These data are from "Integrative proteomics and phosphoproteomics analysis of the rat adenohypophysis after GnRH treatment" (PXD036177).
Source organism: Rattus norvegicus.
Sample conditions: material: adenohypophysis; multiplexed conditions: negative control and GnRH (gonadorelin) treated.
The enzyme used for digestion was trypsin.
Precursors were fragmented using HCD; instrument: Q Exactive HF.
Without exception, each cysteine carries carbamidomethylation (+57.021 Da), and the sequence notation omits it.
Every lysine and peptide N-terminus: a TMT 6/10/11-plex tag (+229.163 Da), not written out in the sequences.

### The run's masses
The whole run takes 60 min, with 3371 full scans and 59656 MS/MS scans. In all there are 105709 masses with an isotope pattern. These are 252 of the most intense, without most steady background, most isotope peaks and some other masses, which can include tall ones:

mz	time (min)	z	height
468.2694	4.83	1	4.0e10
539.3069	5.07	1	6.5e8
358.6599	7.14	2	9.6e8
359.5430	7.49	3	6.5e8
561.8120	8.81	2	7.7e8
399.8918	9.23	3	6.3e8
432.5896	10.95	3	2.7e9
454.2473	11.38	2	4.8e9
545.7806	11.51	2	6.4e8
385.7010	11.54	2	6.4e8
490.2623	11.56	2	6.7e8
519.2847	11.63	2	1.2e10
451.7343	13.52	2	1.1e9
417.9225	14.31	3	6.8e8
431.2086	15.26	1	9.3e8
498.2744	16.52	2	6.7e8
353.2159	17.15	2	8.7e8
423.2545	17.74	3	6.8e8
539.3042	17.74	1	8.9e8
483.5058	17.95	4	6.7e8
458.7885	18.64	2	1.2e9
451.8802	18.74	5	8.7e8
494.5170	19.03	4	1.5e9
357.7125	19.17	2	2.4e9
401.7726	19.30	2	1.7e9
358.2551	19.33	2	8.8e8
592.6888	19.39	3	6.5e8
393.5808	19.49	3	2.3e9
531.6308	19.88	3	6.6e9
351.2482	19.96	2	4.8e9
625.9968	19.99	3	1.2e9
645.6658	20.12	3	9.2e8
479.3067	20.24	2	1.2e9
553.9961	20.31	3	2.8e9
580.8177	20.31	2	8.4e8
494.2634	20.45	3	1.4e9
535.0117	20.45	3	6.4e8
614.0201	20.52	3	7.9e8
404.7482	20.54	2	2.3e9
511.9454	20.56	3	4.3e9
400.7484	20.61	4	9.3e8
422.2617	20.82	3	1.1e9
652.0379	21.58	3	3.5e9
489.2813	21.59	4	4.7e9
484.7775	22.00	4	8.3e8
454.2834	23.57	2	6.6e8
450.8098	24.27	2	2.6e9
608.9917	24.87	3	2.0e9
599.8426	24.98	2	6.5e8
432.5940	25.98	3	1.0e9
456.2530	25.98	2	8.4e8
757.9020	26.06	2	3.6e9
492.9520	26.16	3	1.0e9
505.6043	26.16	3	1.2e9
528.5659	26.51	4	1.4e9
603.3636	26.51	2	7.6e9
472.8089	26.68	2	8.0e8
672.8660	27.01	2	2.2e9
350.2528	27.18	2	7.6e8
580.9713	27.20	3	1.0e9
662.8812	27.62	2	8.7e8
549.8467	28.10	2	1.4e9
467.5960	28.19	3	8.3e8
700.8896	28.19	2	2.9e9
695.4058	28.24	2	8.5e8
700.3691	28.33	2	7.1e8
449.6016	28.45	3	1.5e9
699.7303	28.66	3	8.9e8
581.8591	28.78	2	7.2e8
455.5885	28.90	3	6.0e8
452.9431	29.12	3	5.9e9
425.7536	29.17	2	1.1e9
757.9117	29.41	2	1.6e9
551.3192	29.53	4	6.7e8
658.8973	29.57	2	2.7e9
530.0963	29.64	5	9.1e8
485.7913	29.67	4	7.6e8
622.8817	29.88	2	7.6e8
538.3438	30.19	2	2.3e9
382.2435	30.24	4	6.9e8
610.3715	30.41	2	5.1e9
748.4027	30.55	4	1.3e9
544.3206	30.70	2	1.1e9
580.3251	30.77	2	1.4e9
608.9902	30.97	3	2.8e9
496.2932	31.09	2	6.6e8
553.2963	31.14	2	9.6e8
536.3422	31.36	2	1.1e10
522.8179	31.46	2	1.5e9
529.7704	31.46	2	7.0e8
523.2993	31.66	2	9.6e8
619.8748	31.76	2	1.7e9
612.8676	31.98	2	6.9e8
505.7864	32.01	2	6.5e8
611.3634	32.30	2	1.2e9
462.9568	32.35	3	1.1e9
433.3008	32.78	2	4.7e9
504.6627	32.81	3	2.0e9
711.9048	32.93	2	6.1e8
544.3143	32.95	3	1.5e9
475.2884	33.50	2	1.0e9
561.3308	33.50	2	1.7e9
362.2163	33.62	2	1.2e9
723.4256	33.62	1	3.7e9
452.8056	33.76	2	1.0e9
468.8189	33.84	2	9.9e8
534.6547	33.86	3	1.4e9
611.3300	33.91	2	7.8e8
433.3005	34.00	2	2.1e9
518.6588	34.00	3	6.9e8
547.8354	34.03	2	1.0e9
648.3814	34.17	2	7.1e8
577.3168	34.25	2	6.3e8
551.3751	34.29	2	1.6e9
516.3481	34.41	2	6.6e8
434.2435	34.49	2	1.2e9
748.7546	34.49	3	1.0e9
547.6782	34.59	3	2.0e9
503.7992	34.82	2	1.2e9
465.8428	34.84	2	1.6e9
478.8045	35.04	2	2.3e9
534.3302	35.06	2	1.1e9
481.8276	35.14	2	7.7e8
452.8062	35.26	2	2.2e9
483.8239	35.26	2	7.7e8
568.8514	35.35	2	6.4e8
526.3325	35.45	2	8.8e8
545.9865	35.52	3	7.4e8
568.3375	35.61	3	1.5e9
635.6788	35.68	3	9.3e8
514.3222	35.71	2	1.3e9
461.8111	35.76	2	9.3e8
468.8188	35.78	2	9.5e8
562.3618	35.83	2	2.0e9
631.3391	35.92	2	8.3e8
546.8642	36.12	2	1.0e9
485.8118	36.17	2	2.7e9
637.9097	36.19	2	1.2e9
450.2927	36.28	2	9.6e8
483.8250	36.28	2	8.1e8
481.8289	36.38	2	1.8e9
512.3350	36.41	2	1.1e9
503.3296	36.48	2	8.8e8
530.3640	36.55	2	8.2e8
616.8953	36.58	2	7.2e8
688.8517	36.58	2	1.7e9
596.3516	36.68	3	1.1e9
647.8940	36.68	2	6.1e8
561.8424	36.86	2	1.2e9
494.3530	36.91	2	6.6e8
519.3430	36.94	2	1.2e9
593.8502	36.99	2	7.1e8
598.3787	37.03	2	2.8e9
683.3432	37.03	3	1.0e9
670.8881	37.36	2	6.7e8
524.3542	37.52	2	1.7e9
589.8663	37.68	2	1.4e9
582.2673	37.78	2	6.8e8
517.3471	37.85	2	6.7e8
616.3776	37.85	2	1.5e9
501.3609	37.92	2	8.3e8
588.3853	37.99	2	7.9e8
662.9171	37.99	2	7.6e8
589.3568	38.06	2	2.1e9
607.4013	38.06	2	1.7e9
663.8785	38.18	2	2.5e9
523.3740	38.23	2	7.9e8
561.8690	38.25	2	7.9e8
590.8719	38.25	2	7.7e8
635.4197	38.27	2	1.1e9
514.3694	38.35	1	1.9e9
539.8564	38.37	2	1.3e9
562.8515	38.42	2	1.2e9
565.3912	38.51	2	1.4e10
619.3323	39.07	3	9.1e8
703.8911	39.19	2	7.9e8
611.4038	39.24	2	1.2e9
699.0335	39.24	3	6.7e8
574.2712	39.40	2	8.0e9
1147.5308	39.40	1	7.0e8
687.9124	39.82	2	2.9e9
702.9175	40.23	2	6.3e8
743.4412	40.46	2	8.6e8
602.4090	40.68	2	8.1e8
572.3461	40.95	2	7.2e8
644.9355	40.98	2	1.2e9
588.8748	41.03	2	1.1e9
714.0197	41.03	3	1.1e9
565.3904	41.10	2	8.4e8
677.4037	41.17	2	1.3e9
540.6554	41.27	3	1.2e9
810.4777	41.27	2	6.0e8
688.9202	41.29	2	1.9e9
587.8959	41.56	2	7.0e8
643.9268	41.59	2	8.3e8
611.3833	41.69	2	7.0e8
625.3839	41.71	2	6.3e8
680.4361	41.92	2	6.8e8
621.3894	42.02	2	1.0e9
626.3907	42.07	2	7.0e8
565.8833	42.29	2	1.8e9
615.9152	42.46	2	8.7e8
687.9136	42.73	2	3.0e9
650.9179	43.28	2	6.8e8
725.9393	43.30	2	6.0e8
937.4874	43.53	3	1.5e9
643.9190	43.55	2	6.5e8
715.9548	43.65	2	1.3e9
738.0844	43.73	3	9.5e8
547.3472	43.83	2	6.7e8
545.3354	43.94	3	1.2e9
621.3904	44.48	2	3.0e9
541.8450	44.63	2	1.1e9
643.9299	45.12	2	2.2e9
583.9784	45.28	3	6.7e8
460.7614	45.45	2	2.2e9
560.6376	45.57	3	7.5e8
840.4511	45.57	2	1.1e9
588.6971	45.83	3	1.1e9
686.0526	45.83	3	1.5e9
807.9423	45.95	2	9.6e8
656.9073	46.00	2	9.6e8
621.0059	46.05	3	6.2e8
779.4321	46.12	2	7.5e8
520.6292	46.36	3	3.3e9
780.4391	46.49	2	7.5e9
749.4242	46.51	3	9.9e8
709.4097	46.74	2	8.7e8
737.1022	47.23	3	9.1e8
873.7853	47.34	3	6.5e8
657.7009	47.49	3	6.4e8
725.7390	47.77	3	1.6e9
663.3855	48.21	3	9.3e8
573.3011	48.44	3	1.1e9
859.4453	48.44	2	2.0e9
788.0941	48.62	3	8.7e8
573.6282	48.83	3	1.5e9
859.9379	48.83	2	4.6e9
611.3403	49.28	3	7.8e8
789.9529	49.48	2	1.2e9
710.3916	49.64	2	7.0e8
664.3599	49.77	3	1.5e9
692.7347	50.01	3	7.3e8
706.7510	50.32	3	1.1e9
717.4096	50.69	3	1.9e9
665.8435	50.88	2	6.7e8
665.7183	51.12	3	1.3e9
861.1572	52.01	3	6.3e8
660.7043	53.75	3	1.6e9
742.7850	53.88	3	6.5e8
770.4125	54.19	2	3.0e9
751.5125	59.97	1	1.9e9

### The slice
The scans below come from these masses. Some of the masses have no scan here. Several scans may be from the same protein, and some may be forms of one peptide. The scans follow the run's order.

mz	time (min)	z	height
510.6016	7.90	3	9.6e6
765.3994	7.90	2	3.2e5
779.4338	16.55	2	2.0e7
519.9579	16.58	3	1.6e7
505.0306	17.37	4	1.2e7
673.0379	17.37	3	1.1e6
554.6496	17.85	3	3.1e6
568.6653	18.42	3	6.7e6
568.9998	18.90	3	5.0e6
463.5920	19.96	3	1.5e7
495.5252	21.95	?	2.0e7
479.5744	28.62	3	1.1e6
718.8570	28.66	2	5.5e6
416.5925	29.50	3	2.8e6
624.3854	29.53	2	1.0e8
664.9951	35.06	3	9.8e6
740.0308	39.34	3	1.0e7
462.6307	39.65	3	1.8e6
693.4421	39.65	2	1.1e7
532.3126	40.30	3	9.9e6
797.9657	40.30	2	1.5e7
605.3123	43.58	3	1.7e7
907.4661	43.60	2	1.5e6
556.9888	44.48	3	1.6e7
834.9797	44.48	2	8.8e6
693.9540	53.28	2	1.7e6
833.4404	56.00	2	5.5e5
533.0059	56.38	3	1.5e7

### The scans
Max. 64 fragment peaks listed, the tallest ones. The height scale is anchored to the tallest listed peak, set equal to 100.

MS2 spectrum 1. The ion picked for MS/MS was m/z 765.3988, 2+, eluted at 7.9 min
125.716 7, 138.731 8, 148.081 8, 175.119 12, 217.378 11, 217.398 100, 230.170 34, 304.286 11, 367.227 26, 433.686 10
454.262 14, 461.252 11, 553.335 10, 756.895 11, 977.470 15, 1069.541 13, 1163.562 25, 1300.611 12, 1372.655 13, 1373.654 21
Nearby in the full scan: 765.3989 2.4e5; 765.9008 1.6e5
Ranked matches: {"HSVTAGSAEAQSR": 0.90}
Protein: ATP-dependent RNA helicase (Ddx18, Q5XHY0)
Peak labels: y1 (175.12), y4 (461.25), y10 (977.47), y12 (1163.56), b1 (367.23), b2 (454.26), b3 (553.34), b9 (1069.54), precursor-NH3++ (756.90), tag ion (230.17)

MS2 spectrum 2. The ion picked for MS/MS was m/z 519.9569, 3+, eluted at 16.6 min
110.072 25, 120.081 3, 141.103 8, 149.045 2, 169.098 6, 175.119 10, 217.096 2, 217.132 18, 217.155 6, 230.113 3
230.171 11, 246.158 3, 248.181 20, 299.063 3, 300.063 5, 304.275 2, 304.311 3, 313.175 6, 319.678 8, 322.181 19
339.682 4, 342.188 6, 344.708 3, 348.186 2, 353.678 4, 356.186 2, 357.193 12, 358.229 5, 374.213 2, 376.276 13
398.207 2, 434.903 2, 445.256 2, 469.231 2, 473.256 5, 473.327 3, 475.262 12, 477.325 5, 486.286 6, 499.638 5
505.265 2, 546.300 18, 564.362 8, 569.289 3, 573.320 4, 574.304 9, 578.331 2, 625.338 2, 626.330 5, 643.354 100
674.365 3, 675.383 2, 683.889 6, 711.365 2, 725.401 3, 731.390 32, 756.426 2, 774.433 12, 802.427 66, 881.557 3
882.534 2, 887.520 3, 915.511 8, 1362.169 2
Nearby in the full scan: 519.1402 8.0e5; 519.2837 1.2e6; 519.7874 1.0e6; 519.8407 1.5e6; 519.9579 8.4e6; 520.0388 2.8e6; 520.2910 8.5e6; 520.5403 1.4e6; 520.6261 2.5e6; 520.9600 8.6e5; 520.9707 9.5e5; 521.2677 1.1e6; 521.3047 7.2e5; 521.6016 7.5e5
Ranked matches: {"QQSTGAIPATQAR": 0.99}
Protein: Target of myb1 homolog (Chicken) (Tom1, Q5XI21)
Peak labels: y1 (175.12), y2 (246.16), y3 (374.21), y4 (475.26), y5 (546.30), y6 (643.35), y6++ (322.18), b1 (358.23), b2 (486.29), b3 (573.32), b4 (674.37), b5 (731.39), b6 (802.43), b7 (915.51), y3-NH3 (357.19), y6-H2O (625.34), y6-NH3 (626.33), y6-H2O++ (313.18), a6 (774.43), a7 (887.52), internal PA-CO (141.10), internal PA (169.10), internal TQ (230.11), internal PATQ (398.21), tag ion (230.17)

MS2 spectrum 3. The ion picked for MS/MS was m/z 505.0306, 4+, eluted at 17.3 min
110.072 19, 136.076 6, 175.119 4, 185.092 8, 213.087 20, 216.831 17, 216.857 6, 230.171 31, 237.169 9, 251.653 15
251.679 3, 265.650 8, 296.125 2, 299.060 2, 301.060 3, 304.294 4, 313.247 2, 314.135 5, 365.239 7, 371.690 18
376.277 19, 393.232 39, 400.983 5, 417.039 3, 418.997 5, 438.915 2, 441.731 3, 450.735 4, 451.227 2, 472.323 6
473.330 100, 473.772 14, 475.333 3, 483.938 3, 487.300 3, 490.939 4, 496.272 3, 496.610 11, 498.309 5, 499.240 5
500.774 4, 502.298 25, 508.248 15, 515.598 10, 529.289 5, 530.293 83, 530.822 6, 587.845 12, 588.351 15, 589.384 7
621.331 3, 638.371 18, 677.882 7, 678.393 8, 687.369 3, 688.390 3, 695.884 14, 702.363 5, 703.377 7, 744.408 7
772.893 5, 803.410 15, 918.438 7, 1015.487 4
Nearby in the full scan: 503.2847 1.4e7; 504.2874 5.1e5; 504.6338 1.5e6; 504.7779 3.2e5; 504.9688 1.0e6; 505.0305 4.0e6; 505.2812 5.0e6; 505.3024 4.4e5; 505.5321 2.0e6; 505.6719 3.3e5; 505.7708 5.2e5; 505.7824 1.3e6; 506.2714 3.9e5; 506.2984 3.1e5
Ranked matches: {"YHPDTNKDDPK": 0.99}
Protein: DnaJ homolog subfamily A member 3, mitochondrial (Dnaja3, A6K4R9)
Peak labels: y1 (376.28), y2 (473.33), y2++ (237.17), y3 (588.35), y4 (703.38), y5++ (530.82), y6++ (587.85), y7++ (638.37), y8++ (695.88), y9++ (744.41), y9+++ (496.61), b1 (393.23), b2 (530.29), b2++ (265.65), b4++ (371.69), b7+++ (438.92), b9++ (772.89), b9+++ (515.60), y8-NH3++ (687.37), a1 (365.24), a2 (502.30), precursor-NH3++++ (500.77), internal PD-CO (185.09), internal PD (213.09), internal PDT-H2O (296.13), internal PDT (314.14), internal NKDD (702.36), imm. H (110.07), imm. Y (136.08), tag ion (230.17)

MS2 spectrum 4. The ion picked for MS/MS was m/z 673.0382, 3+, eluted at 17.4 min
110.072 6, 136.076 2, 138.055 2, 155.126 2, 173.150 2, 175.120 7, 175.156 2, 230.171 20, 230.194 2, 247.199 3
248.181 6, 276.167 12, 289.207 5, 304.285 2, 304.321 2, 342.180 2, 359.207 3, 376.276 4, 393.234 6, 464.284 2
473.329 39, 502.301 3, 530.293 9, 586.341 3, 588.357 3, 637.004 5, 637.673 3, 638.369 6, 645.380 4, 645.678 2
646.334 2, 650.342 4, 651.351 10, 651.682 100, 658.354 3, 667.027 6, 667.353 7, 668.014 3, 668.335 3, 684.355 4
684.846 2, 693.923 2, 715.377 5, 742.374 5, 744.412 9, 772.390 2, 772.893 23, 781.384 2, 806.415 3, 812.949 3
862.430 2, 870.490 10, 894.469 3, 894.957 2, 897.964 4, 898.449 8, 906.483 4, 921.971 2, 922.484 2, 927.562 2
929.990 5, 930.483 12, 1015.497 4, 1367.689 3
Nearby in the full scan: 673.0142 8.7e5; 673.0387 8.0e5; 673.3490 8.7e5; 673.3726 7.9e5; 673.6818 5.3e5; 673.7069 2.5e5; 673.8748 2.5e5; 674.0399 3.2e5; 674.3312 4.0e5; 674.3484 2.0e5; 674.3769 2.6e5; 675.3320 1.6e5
Same neutral mass as scan 3, in a different charge state and at about the same time. Shared peaks include that scan's b1, b2, b9++, y1, y2, y3, y7++ and y9++.
Ranked matches: {"YHPDTNKDDPK": 0.99}
Protein: DnaJ homolog subfamily A member 3, mitochondrial (Dnaja3, A6K4R9)
Peak labels: y1 (376.28), y2 (473.33), y3 (588.36), y7++ (638.37), y9++ (744.41), b1 (393.23), b2 (530.29), b4 (742.37), b8++ (715.38), b9++ (772.89), a2 (502.30), imm. H (110.07), imm. Y (136.08), tag ion (230.17)

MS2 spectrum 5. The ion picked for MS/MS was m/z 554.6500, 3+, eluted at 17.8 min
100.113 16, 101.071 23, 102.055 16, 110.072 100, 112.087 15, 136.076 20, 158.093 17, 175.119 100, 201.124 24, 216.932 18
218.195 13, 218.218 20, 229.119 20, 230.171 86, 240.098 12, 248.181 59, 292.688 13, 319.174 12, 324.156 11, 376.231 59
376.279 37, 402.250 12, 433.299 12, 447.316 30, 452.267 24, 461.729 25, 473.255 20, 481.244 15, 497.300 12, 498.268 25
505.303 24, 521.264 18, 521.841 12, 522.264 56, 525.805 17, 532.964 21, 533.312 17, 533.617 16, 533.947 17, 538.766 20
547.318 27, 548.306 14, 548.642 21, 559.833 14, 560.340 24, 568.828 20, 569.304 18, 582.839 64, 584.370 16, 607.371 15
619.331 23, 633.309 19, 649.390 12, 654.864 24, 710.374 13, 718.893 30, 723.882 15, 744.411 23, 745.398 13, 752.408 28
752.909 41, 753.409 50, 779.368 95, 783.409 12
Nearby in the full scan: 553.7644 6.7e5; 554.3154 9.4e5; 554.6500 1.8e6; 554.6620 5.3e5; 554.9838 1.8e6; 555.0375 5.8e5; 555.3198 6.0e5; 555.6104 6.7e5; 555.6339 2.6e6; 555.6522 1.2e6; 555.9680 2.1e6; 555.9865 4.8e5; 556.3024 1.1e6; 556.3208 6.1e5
Ranked matches: {"QRPPSGAGLAPPER": 0.60, "something else": 0.40}
Protein: Membrane-bound transcription factor site-1 protease (Mbtps1, Q9WTZ3), if the peptide is right
Peak labels: y1 (175.12), y4 (498.27), y5 (569.30), b9++ (547.32), b10++ (582.84), b13++ (744.41), y1-NH3 (158.09), y4-NH3 (481.24), b2-NH3 (497.30), precursor-H2O+++ (548.64), imm. Q (101.07), imm. E (102.06), imm. R-NH3 (112.09), tag ion (230.17)

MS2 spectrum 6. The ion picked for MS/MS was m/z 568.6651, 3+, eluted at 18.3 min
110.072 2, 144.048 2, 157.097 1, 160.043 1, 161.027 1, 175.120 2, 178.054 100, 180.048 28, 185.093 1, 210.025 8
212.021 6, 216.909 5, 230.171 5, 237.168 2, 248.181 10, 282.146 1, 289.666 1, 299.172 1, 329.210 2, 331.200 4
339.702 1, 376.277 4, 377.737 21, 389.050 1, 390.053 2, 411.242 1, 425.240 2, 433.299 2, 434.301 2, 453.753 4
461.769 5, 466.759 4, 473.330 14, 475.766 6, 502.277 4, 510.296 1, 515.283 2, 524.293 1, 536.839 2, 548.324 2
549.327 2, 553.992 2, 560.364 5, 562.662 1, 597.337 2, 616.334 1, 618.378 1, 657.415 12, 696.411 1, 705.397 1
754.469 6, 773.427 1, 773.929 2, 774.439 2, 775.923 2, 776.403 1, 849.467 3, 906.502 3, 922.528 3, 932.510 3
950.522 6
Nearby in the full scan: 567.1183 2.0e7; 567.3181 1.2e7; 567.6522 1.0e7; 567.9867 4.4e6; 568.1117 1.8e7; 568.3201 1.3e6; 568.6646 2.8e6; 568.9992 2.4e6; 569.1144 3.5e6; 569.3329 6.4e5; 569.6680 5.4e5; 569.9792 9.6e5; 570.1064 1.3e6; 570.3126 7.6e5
Ranked matches: unknown

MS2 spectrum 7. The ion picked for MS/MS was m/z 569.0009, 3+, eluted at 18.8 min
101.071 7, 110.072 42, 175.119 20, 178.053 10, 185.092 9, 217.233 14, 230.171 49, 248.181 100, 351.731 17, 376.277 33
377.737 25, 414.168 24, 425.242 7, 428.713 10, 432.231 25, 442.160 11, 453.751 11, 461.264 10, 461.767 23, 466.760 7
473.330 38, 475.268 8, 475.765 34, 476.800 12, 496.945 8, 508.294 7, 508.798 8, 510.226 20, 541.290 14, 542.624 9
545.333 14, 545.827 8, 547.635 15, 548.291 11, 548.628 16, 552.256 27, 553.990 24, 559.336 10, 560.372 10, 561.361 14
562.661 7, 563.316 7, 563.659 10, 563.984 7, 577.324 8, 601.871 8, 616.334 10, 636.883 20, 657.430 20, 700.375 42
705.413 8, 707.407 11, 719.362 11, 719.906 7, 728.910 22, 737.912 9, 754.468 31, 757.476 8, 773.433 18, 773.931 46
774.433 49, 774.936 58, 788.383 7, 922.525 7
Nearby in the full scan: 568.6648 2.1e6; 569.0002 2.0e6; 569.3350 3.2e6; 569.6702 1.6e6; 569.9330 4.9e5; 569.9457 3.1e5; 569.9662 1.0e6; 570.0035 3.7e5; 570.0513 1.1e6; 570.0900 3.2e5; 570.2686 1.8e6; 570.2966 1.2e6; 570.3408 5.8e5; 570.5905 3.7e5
Ranked matches: no peptide assigned

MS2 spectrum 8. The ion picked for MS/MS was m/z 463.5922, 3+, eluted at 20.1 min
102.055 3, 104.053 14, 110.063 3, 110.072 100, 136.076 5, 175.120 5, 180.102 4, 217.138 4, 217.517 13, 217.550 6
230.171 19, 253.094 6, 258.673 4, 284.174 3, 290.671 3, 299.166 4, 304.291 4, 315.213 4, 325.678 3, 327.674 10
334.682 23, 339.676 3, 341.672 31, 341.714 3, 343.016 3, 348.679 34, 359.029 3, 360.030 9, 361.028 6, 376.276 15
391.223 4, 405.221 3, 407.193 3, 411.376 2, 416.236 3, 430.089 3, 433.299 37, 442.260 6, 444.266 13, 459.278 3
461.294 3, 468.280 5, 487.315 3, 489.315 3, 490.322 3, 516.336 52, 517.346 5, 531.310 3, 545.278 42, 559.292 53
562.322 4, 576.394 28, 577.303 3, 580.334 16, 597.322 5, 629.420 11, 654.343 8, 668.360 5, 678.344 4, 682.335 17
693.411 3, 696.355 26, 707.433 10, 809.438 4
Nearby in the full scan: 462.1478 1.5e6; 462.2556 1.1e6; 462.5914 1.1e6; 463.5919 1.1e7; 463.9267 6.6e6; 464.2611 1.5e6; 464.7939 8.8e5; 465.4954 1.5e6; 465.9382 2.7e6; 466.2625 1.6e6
Ranked matches: {"VDDHLM[Oxidation]GK": 0.99}
Protein: Luc7-like protein (Luc7l3, D3ZFB2)
Peak labels: y1 (376.28), y2 (433.30), y3 (580.33), y3++ (290.67), y4 (693.41), b2 (444.27), b3 (559.29), b4 (696.36), b4++ (348.68), b5 (809.44), b5++ (405.22), y3-CH4SO (516.34), y3-H2O (562.32), y3-CH4SO++ (258.67), y4-CH4SO (629.42), b4-H2O (678.34), b4-H2O++ (339.68), a4 (668.36), precursor-CH4SO+++ (442.26), internal DH (253.09), imm. M (104.05), imm. H (110.07), tag ion (230.17)

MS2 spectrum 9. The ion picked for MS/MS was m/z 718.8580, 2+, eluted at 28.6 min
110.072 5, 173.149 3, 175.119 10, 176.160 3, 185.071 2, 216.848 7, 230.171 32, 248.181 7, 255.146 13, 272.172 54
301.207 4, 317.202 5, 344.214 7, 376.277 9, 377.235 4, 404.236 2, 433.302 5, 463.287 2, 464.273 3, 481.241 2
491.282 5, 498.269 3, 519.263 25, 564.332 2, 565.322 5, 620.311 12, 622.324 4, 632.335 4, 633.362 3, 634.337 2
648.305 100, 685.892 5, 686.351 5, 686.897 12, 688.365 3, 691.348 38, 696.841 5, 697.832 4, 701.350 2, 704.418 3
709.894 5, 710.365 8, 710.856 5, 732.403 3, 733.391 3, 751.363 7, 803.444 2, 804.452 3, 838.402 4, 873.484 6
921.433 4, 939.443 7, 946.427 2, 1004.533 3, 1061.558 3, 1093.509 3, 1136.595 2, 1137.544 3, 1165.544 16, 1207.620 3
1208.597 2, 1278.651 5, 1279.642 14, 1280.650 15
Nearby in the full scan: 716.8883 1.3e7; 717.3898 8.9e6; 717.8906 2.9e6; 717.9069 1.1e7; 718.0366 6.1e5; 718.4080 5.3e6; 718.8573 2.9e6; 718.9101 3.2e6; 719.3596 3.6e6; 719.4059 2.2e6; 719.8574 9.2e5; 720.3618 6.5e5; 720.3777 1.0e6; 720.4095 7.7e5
Ranked matches: {"NFMESTPEPR": 0.99}
Protein: Erythrocyte membrane protein band 4.1-like 2 (Epb41l2, A0A0G2K162)
Peak labels: y1 (175.12), y2 (272.17), y4 (498.27), y6 (686.35), y8 (946.43), y9 (1093.51), b1 (344.21), b2 (491.28), b3 (622.32), b4 (751.36), b5 (838.40), b6 (939.44), b8 (1165.54), y2-NH3 (255.15), y4-NH3 (481.24), b6-H2O (921.43), a2 (463.29), a8 (1137.54), tag ion (230.17)

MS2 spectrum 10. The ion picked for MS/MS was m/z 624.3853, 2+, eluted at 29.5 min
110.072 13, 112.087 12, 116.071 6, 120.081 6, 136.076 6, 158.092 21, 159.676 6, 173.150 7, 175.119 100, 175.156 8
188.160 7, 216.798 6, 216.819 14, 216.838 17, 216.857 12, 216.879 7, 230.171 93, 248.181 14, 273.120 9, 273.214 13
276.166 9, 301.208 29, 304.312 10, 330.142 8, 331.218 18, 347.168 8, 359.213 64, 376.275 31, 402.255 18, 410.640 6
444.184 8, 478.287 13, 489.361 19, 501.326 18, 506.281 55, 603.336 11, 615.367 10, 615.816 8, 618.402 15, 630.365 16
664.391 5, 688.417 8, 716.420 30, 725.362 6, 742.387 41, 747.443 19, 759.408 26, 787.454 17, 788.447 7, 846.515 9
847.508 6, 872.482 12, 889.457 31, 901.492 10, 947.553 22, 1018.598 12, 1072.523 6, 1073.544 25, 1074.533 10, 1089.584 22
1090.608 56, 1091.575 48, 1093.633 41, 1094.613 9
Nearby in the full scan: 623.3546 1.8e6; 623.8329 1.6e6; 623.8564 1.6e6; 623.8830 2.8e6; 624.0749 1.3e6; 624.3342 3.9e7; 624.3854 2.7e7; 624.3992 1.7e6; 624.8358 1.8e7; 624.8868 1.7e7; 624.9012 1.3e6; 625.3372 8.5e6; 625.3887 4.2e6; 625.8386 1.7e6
Ranked matches: {"ATVEELK": 0.99}
Protein: Luc7-like protein (Luc7l3, D3ZFB2)
Peak labels: y1 (376.28), y2 (489.36), y3 (618.40), y4 (747.44), y5 (846.52), y6 (947.55), b1 (301.21), b2 (402.26), b3 (501.33), b4 (630.37), b5 (759.41), b6 (872.48), a1 (273.21), tag ion (230.17)

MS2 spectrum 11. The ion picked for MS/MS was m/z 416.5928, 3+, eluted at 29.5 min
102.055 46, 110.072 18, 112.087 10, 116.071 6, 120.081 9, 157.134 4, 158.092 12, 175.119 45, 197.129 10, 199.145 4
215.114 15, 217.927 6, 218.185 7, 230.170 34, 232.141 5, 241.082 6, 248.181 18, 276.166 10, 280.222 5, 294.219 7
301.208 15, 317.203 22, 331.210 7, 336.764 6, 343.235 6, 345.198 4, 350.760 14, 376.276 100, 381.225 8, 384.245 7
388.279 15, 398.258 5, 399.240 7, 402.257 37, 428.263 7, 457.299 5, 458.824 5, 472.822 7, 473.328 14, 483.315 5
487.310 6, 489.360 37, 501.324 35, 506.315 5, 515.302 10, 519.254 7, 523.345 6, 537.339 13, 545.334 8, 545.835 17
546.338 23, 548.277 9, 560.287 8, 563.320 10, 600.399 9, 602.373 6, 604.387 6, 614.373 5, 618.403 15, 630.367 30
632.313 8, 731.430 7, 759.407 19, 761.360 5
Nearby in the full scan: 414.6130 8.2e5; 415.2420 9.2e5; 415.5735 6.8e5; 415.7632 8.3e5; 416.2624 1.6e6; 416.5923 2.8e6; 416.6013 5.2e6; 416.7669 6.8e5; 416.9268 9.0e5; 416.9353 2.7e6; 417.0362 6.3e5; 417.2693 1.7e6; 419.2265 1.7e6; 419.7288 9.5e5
The same neutral mass as scan 10, at another charge and at about the same time. The peaks in common include that scan's b1, b2, b3, b4, b5, y1, y2 and y3.
Ranked matches: {"ATVEELK": 0.99}
Protein: Luc7-like protein (Luc7l3, D3ZFB2)
Peak labels: y1 (376.28), y2 (489.36), y3 (618.40), b1 (301.21), b2 (402.26), b3 (501.32), b4 (630.37), b5 (759.41), y3-H2O (600.40), b2-H2O (384.25), b3-H2O (483.32), a3 (473.33), a4 (602.37), imm. E (102.06), tag ion (230.17)

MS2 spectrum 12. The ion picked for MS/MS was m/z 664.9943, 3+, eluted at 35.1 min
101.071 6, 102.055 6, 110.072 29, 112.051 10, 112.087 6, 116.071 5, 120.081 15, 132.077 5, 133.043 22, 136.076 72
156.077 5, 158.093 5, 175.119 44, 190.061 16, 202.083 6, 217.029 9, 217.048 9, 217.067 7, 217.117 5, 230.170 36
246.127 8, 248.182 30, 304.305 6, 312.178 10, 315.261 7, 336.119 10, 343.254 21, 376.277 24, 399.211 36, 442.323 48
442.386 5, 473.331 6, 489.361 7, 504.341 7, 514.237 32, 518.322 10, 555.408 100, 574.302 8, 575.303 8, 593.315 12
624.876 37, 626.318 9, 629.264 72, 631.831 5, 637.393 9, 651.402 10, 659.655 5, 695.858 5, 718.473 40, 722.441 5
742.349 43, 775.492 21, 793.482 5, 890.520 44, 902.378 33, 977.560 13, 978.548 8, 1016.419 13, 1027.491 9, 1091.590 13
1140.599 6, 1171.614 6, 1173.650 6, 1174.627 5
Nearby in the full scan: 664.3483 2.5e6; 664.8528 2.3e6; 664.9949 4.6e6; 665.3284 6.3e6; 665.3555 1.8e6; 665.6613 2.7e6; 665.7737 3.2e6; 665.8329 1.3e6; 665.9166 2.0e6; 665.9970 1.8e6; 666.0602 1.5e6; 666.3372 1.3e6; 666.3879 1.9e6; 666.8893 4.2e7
Ranked matches: {"IVLYGDSNCLDDSHR": 0.99}
Protein: Membrane-bound transcription factor site-1 protease (Mbtps1, Q9WTZ3)
Peak labels: y1 (175.12), y2 (312.18), y3 (399.21), y4 (514.24), y5 (629.26), y6 (742.35), y7 (902.38), y8 (1016.42), b1 (343.25), b2 (442.32), b3 (555.41), b4 (718.47), b5 (775.49), b6 (890.52), b7 (977.56), b8 (1091.59), y1-NH3 (158.09), a1 (315.26), internal SN (202.08), internal YGD (336.12), imm. H (110.07), imm. R-NH3 (112.09), imm. C(cam) (133.04), imm. Y (136.08), tag ion (230.17)

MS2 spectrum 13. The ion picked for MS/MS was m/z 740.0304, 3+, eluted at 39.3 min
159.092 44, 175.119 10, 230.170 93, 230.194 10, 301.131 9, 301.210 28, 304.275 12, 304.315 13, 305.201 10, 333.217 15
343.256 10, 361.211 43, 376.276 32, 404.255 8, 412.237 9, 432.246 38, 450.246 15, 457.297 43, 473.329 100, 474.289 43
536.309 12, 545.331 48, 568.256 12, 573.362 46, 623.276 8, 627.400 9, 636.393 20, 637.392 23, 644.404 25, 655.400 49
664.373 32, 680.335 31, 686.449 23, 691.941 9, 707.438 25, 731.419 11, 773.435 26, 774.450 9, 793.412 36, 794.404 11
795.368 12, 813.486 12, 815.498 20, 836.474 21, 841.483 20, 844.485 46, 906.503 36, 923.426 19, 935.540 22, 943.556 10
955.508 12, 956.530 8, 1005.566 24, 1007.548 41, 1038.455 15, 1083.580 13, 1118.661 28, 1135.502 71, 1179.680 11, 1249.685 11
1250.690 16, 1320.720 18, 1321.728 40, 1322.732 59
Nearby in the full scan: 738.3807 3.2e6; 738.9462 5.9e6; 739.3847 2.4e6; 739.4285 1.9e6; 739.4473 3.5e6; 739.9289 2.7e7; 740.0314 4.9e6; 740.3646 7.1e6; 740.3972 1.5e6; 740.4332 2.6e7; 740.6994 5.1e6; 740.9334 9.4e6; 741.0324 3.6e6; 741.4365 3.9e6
Ranked matches: {"LNPTWNQPDQDTEAGFR": 0.99}
Protein: MYG1 exonuclease (Myg1, Q641W2)
Peak labels: y1 (175.12), y4 (450.25), y6 (680.34), y7 (795.37), y8 (923.43), y9 (1038.46), y10 (1135.50), y10++ (568.26), b1 (343.26), b2 (457.30), b4 (655.40), b5 (841.48), b6 (955.51), b7 (1083.58), y11-H2O++ (623.28), b4-H2O (637.39), a4 (627.40), a5 (813.49), imm. W (159.09), tag ion (230.17)

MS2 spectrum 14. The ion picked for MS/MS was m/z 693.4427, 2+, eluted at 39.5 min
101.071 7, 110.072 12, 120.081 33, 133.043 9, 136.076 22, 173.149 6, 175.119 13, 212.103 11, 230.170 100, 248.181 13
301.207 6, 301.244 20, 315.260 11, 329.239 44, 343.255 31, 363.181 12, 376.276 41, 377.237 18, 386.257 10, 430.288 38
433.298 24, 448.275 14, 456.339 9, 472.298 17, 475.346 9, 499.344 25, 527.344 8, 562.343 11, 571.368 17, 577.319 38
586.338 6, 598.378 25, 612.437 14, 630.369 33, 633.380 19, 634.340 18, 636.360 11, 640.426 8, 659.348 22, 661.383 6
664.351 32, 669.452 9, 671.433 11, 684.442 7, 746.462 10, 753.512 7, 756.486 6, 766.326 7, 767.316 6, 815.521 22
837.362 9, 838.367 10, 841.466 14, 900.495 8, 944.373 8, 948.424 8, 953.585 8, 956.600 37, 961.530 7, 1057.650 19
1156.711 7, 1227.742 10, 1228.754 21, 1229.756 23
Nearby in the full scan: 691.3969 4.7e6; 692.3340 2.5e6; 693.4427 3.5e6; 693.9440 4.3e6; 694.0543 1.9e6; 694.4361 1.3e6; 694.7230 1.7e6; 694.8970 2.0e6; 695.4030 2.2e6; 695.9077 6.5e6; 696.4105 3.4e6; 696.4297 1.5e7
Ranked matches: {"VTPLLAEGK": 0.99}
Protein: Erythrocyte membrane protein band 4.1-like 2 (Epb41l2, A0A0G2K162)
Peak labels: y1 (376.28), y2 (433.30), y3 (562.34), y4 (633.38), y5 (746.46), y7 (956.60), y8 (1057.65), b1 (329.24), b2 (430.29), b3 (527.34), b4 (640.43), b5 (753.51), b7 (953.59), a1 (301.24), a3 (499.34), precursor-H2O++ (684.44), tag ion (230.17)

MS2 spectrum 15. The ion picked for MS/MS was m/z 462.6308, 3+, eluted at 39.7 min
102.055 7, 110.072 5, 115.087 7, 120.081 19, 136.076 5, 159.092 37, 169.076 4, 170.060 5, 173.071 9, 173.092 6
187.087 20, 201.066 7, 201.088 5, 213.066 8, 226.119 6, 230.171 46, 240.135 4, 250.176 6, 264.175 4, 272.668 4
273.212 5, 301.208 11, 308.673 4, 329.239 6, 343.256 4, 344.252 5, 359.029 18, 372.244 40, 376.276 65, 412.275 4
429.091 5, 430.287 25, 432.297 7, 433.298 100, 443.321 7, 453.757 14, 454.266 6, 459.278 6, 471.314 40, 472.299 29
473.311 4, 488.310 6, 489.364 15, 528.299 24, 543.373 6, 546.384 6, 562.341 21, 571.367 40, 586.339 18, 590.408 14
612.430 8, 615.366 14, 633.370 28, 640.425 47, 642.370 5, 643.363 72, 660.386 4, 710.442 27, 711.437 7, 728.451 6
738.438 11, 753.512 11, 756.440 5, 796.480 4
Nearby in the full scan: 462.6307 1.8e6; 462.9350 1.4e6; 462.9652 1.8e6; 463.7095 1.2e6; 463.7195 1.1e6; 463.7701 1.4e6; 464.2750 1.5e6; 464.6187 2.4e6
Same neutral mass as scan 14, in a different charge state and at about the same time. The peaks in common include that scan's b1, b2, b4, b5, y1, y2 and y3.
Ranked matches: {"VTPLLAEGK": 0.99}
Protein: Erythrocyte membrane protein band 4.1-like 2 (Epb41l2, A0A0G2K162)
Peak labels: y1 (376.28), y2 (433.30), y3 (562.34), b1 (329.24), b2 (430.29), b4 (640.43), b5 (753.51), y3-H2O++ (272.67), y4-H2O (615.37), y5-H2O (728.45), b2-H2O (412.28), a4 (612.43), imm. E (102.06), tag ion (230.17)

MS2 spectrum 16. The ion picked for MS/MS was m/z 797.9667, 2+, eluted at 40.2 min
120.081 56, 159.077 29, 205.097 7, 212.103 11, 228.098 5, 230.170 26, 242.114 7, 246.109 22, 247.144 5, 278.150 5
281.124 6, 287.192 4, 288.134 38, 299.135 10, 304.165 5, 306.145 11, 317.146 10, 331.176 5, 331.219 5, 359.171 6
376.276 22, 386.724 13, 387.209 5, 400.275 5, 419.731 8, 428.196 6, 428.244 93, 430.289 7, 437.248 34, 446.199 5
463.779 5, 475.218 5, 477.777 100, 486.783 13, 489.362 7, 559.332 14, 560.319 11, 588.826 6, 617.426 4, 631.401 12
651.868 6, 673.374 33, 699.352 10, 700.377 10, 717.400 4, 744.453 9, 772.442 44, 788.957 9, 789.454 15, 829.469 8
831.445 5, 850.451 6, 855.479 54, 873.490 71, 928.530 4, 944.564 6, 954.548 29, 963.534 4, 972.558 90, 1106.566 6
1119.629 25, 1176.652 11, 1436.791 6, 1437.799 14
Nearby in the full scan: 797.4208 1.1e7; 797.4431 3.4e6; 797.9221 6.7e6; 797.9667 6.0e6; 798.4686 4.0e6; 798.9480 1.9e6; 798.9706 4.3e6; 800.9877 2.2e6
Ranked matches: {"TVNETGFQLK": 0.85, "something else": 0.15}
Protein: Sorting nexin-4 (Snx4, A0A8I6AAD8)
Peak labels: y1 (376.28), y2 (489.36), y3 (617.43), b1 (331.22), b2 (430.29), b4 (673.37), b6 (831.45), b8 (1106.57), precursor-H2O++ (788.96), precursor-NH3++ (789.45), imm. F (120.08), tag ion (230.17)

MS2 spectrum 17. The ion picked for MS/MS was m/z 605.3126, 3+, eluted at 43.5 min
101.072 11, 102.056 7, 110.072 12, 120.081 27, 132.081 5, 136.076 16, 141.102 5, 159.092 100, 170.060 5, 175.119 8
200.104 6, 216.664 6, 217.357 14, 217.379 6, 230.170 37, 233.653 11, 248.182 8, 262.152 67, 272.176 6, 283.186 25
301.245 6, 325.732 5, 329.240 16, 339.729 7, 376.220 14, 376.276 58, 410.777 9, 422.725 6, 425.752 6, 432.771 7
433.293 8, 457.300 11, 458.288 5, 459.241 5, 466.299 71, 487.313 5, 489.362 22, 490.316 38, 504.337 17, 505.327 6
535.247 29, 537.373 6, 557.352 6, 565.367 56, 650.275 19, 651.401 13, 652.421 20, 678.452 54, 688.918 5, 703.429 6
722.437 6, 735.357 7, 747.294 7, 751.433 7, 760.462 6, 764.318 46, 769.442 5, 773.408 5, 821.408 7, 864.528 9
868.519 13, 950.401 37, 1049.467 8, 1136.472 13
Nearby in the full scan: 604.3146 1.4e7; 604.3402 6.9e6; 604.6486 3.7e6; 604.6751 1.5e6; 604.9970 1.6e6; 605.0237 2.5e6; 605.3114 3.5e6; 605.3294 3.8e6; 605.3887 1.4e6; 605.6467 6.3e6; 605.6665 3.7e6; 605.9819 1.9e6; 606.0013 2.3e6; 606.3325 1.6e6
Ranked matches: {"VHVLWWNDSADSR": 0.99}
Protein: Nipsnap homolog 3A (C. elegans) (Nipsnap3b, A0A8I6G695)
Peak labels: y1 (175.12), y2 (262.15), y5 (535.25), y6 (650.28), y7 (764.32), y8 (950.40), y9 (1136.47), b1 (329.24), b2 (466.30), b2++ (233.65), b3 (565.37), b3++ (283.19), b4 (678.45), b4++ (339.73), b5 (864.53), b5++ (432.77), y7-NH3 (747.29), a1 (301.25), a3 (537.37), imm. H (110.07), imm. W (159.09), tag ion (230.17)

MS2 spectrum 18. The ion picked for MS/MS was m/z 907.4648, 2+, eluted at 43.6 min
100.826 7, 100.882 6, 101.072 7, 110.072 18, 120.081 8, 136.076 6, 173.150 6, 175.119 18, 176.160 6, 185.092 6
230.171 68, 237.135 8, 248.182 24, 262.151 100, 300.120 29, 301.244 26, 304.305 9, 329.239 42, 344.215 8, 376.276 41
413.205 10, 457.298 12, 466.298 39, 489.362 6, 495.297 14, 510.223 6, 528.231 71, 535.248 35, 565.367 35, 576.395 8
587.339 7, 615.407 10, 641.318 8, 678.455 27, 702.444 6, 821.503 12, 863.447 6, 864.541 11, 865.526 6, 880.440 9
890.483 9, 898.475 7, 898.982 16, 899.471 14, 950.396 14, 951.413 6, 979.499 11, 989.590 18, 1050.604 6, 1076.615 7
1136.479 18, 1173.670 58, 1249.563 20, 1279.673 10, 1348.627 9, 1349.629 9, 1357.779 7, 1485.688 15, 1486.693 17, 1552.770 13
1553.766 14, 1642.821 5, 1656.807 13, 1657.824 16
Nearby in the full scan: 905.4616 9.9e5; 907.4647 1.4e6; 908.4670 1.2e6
Same neutral mass as scan 17, at another charge and at about the same time. Shared peaks include that scan's b2, b3, b4, y1, y2, y5, y8 and y9.
Ranked matches: {"VHVLWWNDSADSR": 0.99}
Protein: Nipsnap homolog 3A (C. elegans) (Nipsnap3b, A0A8I6G695)
Peak labels: y1 (175.12), y2 (262.15), y5 (535.25), y8 (950.40), y9 (1136.48), y10 (1249.56), y11 (1348.63), y12 (1485.69), b1 (329.24), b2 (466.30), b3 (565.37), b4 (678.46), b6 (1050.60), b8 (1279.67), b11 (1552.77), a1 (301.24), internal HV (237.14), imm. H (110.07), tag ion (230.17), y11 iso1 (1349.63), y12 iso1 (1486.69), b11 iso1 (1553.77)

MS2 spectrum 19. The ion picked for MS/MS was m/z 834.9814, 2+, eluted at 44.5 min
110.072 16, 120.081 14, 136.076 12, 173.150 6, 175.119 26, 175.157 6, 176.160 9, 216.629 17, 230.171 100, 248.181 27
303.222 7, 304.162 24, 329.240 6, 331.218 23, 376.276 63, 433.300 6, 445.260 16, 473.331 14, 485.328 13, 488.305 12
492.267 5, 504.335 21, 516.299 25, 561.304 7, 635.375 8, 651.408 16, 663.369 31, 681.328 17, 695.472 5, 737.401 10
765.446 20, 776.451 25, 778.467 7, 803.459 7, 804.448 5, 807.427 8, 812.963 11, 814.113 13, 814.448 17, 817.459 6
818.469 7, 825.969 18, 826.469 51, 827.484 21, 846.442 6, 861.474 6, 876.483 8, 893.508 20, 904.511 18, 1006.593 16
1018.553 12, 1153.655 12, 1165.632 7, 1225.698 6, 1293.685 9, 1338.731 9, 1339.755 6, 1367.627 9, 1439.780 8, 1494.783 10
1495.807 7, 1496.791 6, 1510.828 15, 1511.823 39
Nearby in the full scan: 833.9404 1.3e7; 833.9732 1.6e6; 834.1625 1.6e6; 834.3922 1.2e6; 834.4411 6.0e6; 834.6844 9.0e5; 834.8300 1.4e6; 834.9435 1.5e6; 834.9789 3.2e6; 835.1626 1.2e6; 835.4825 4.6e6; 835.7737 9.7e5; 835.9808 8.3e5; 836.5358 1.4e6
Ranked matches: {"TNAFLQNFQK": 0.99}
Protein: Nipsnap homolog 3A (C. elegans) (Nipsnap3b, A0A8I6G695)
Peak labels: y1 (376.28), y2 (504.34), y3 (651.41), y4 (765.45), y5 (893.51), y6 (1006.59), y7 (1153.66), y9 (1338.73), b1 (331.22), b2 (445.26), b3 (516.30), b4 (663.37), b5 (776.45), b6 (904.51), b7 (1018.55), b8 (1165.63), b9 (1293.69), y5-NH3 (876.48), a1 (303.22), a3 (488.31), a4 (635.38), precursor-H2O++ (825.97), precursor-NH3++ (826.47), imm. F (120.08), tag ion (230.17)

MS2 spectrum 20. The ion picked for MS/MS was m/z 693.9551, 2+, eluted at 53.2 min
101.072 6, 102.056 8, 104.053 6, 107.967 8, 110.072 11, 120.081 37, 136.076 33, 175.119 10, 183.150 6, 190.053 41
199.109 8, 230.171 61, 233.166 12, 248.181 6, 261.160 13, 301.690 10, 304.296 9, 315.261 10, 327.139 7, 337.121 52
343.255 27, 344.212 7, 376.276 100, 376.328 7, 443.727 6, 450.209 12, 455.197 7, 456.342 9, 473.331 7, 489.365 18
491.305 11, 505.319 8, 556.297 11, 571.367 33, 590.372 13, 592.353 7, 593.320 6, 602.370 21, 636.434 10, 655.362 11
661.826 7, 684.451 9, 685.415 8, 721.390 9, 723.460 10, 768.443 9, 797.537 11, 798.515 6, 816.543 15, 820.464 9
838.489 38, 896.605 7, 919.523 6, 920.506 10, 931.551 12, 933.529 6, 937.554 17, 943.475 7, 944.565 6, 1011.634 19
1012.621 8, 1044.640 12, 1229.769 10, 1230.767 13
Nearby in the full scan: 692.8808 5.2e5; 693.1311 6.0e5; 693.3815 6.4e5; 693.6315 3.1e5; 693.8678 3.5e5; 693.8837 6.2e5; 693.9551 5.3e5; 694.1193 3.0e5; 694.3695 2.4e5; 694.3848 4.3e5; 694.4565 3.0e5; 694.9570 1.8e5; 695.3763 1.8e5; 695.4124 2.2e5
Ranked matches: {"LLDLLVDK": 0.99}
Protein: ATPase family, AAA domain containing 2B (Atad2b, A0A096MJU1)
Peak labels: y1 (376.28), y2 (491.31), y3 (590.37), y5 (816.54), b1 (343.26), b2 (456.34), b3 (571.37), b4 (684.45), b5 (797.54), b6 (896.61), b7 (1011.63), a1 (315.26), tag ion (230.17)

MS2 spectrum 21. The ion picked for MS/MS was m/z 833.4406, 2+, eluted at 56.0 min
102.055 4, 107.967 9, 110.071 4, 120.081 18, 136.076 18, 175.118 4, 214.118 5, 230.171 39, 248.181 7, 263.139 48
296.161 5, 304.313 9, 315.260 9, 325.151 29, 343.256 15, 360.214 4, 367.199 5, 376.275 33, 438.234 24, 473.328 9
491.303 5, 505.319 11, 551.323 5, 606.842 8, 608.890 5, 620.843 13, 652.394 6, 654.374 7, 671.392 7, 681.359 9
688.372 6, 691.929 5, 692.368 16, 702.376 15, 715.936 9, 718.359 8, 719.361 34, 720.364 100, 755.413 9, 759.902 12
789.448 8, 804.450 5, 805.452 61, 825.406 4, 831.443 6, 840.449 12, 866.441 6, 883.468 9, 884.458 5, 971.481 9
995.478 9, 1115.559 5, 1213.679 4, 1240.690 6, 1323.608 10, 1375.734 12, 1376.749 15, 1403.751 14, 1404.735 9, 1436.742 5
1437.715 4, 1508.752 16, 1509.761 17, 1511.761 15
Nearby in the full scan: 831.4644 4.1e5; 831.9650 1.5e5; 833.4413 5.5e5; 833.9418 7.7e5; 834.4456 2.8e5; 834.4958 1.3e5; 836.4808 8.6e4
Ranked matches: unassigned

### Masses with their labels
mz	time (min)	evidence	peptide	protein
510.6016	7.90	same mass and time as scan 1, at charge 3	HSVTAGSAEAQSR	Ddx18
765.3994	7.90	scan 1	HSVTAGSAEAQSR	Ddx18
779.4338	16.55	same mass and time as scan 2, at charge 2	QQSTGAIPATQAR	Tom1
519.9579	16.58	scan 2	QQSTGAIPATQAR	Tom1
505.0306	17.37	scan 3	YHPDTNKDDPK	Dnaja3
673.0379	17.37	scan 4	YHPDTNKDDPK	Dnaja3
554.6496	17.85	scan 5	QRPPSGAGLAPPER (uncertain)	Mbtps1, if the peptide is right
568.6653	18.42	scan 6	no label	-
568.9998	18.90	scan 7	no label	-
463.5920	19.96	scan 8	VDDHLM[Oxidation]GK	Luc7l3
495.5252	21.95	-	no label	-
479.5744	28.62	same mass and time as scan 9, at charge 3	NFMESTPEPR	Epb41l2
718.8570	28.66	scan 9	NFMESTPEPR	Epb41l2
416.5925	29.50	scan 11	ATVEELK	Luc7l3
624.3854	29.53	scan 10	ATVEELK	Luc7l3
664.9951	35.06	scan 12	IVLYGDSNCLDDSHR	Mbtps1
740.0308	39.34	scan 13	LNPTWNQPDQDTEAGFR	Myg1
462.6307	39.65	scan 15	VTPLLAEGK	Epb41l2
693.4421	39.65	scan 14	VTPLLAEGK	Epb41l2
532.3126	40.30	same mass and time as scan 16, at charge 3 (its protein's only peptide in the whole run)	TVNETGFQLK	Snx4 (rests on one peptide)
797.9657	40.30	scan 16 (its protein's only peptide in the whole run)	TVNETGFQLK	Snx4 (rests on one peptide)
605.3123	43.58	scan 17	VHVLWWNDSADSR	Nipsnap3b
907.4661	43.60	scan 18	VHVLWWNDSADSR	Nipsnap3b
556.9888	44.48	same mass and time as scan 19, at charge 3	TNAFLQNFQK	Nipsnap3b
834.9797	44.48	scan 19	TNAFLQNFQK	Nipsnap3b
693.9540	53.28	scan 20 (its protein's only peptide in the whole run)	LLDLLVDK	Atad2b (rests on one peptide)
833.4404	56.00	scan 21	no label	-
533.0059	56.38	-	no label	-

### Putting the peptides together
- Scans 8, 10 and 11: 2 peptides of Luc7-like protein (Luc7l3, D3ZFB2). These scans cover residues 208-215 and 225-231 of its 491 residues.
- Scans 9, 14 and 15: 2 peptides of Erythrocyte membrane protein band 4.1-like 2 (Epb41l2, A0A0G2K162). These scans cover residues 595-603 and 646-655 of its 1048 residues.
- Scans 17, 18 and 19: 2 peptides of Nipsnap homolog 3A (C. elegans) (Nipsnap3b, A0A8I6G695). These scans cover residues 78-87 and 223-235 of its 276 residues.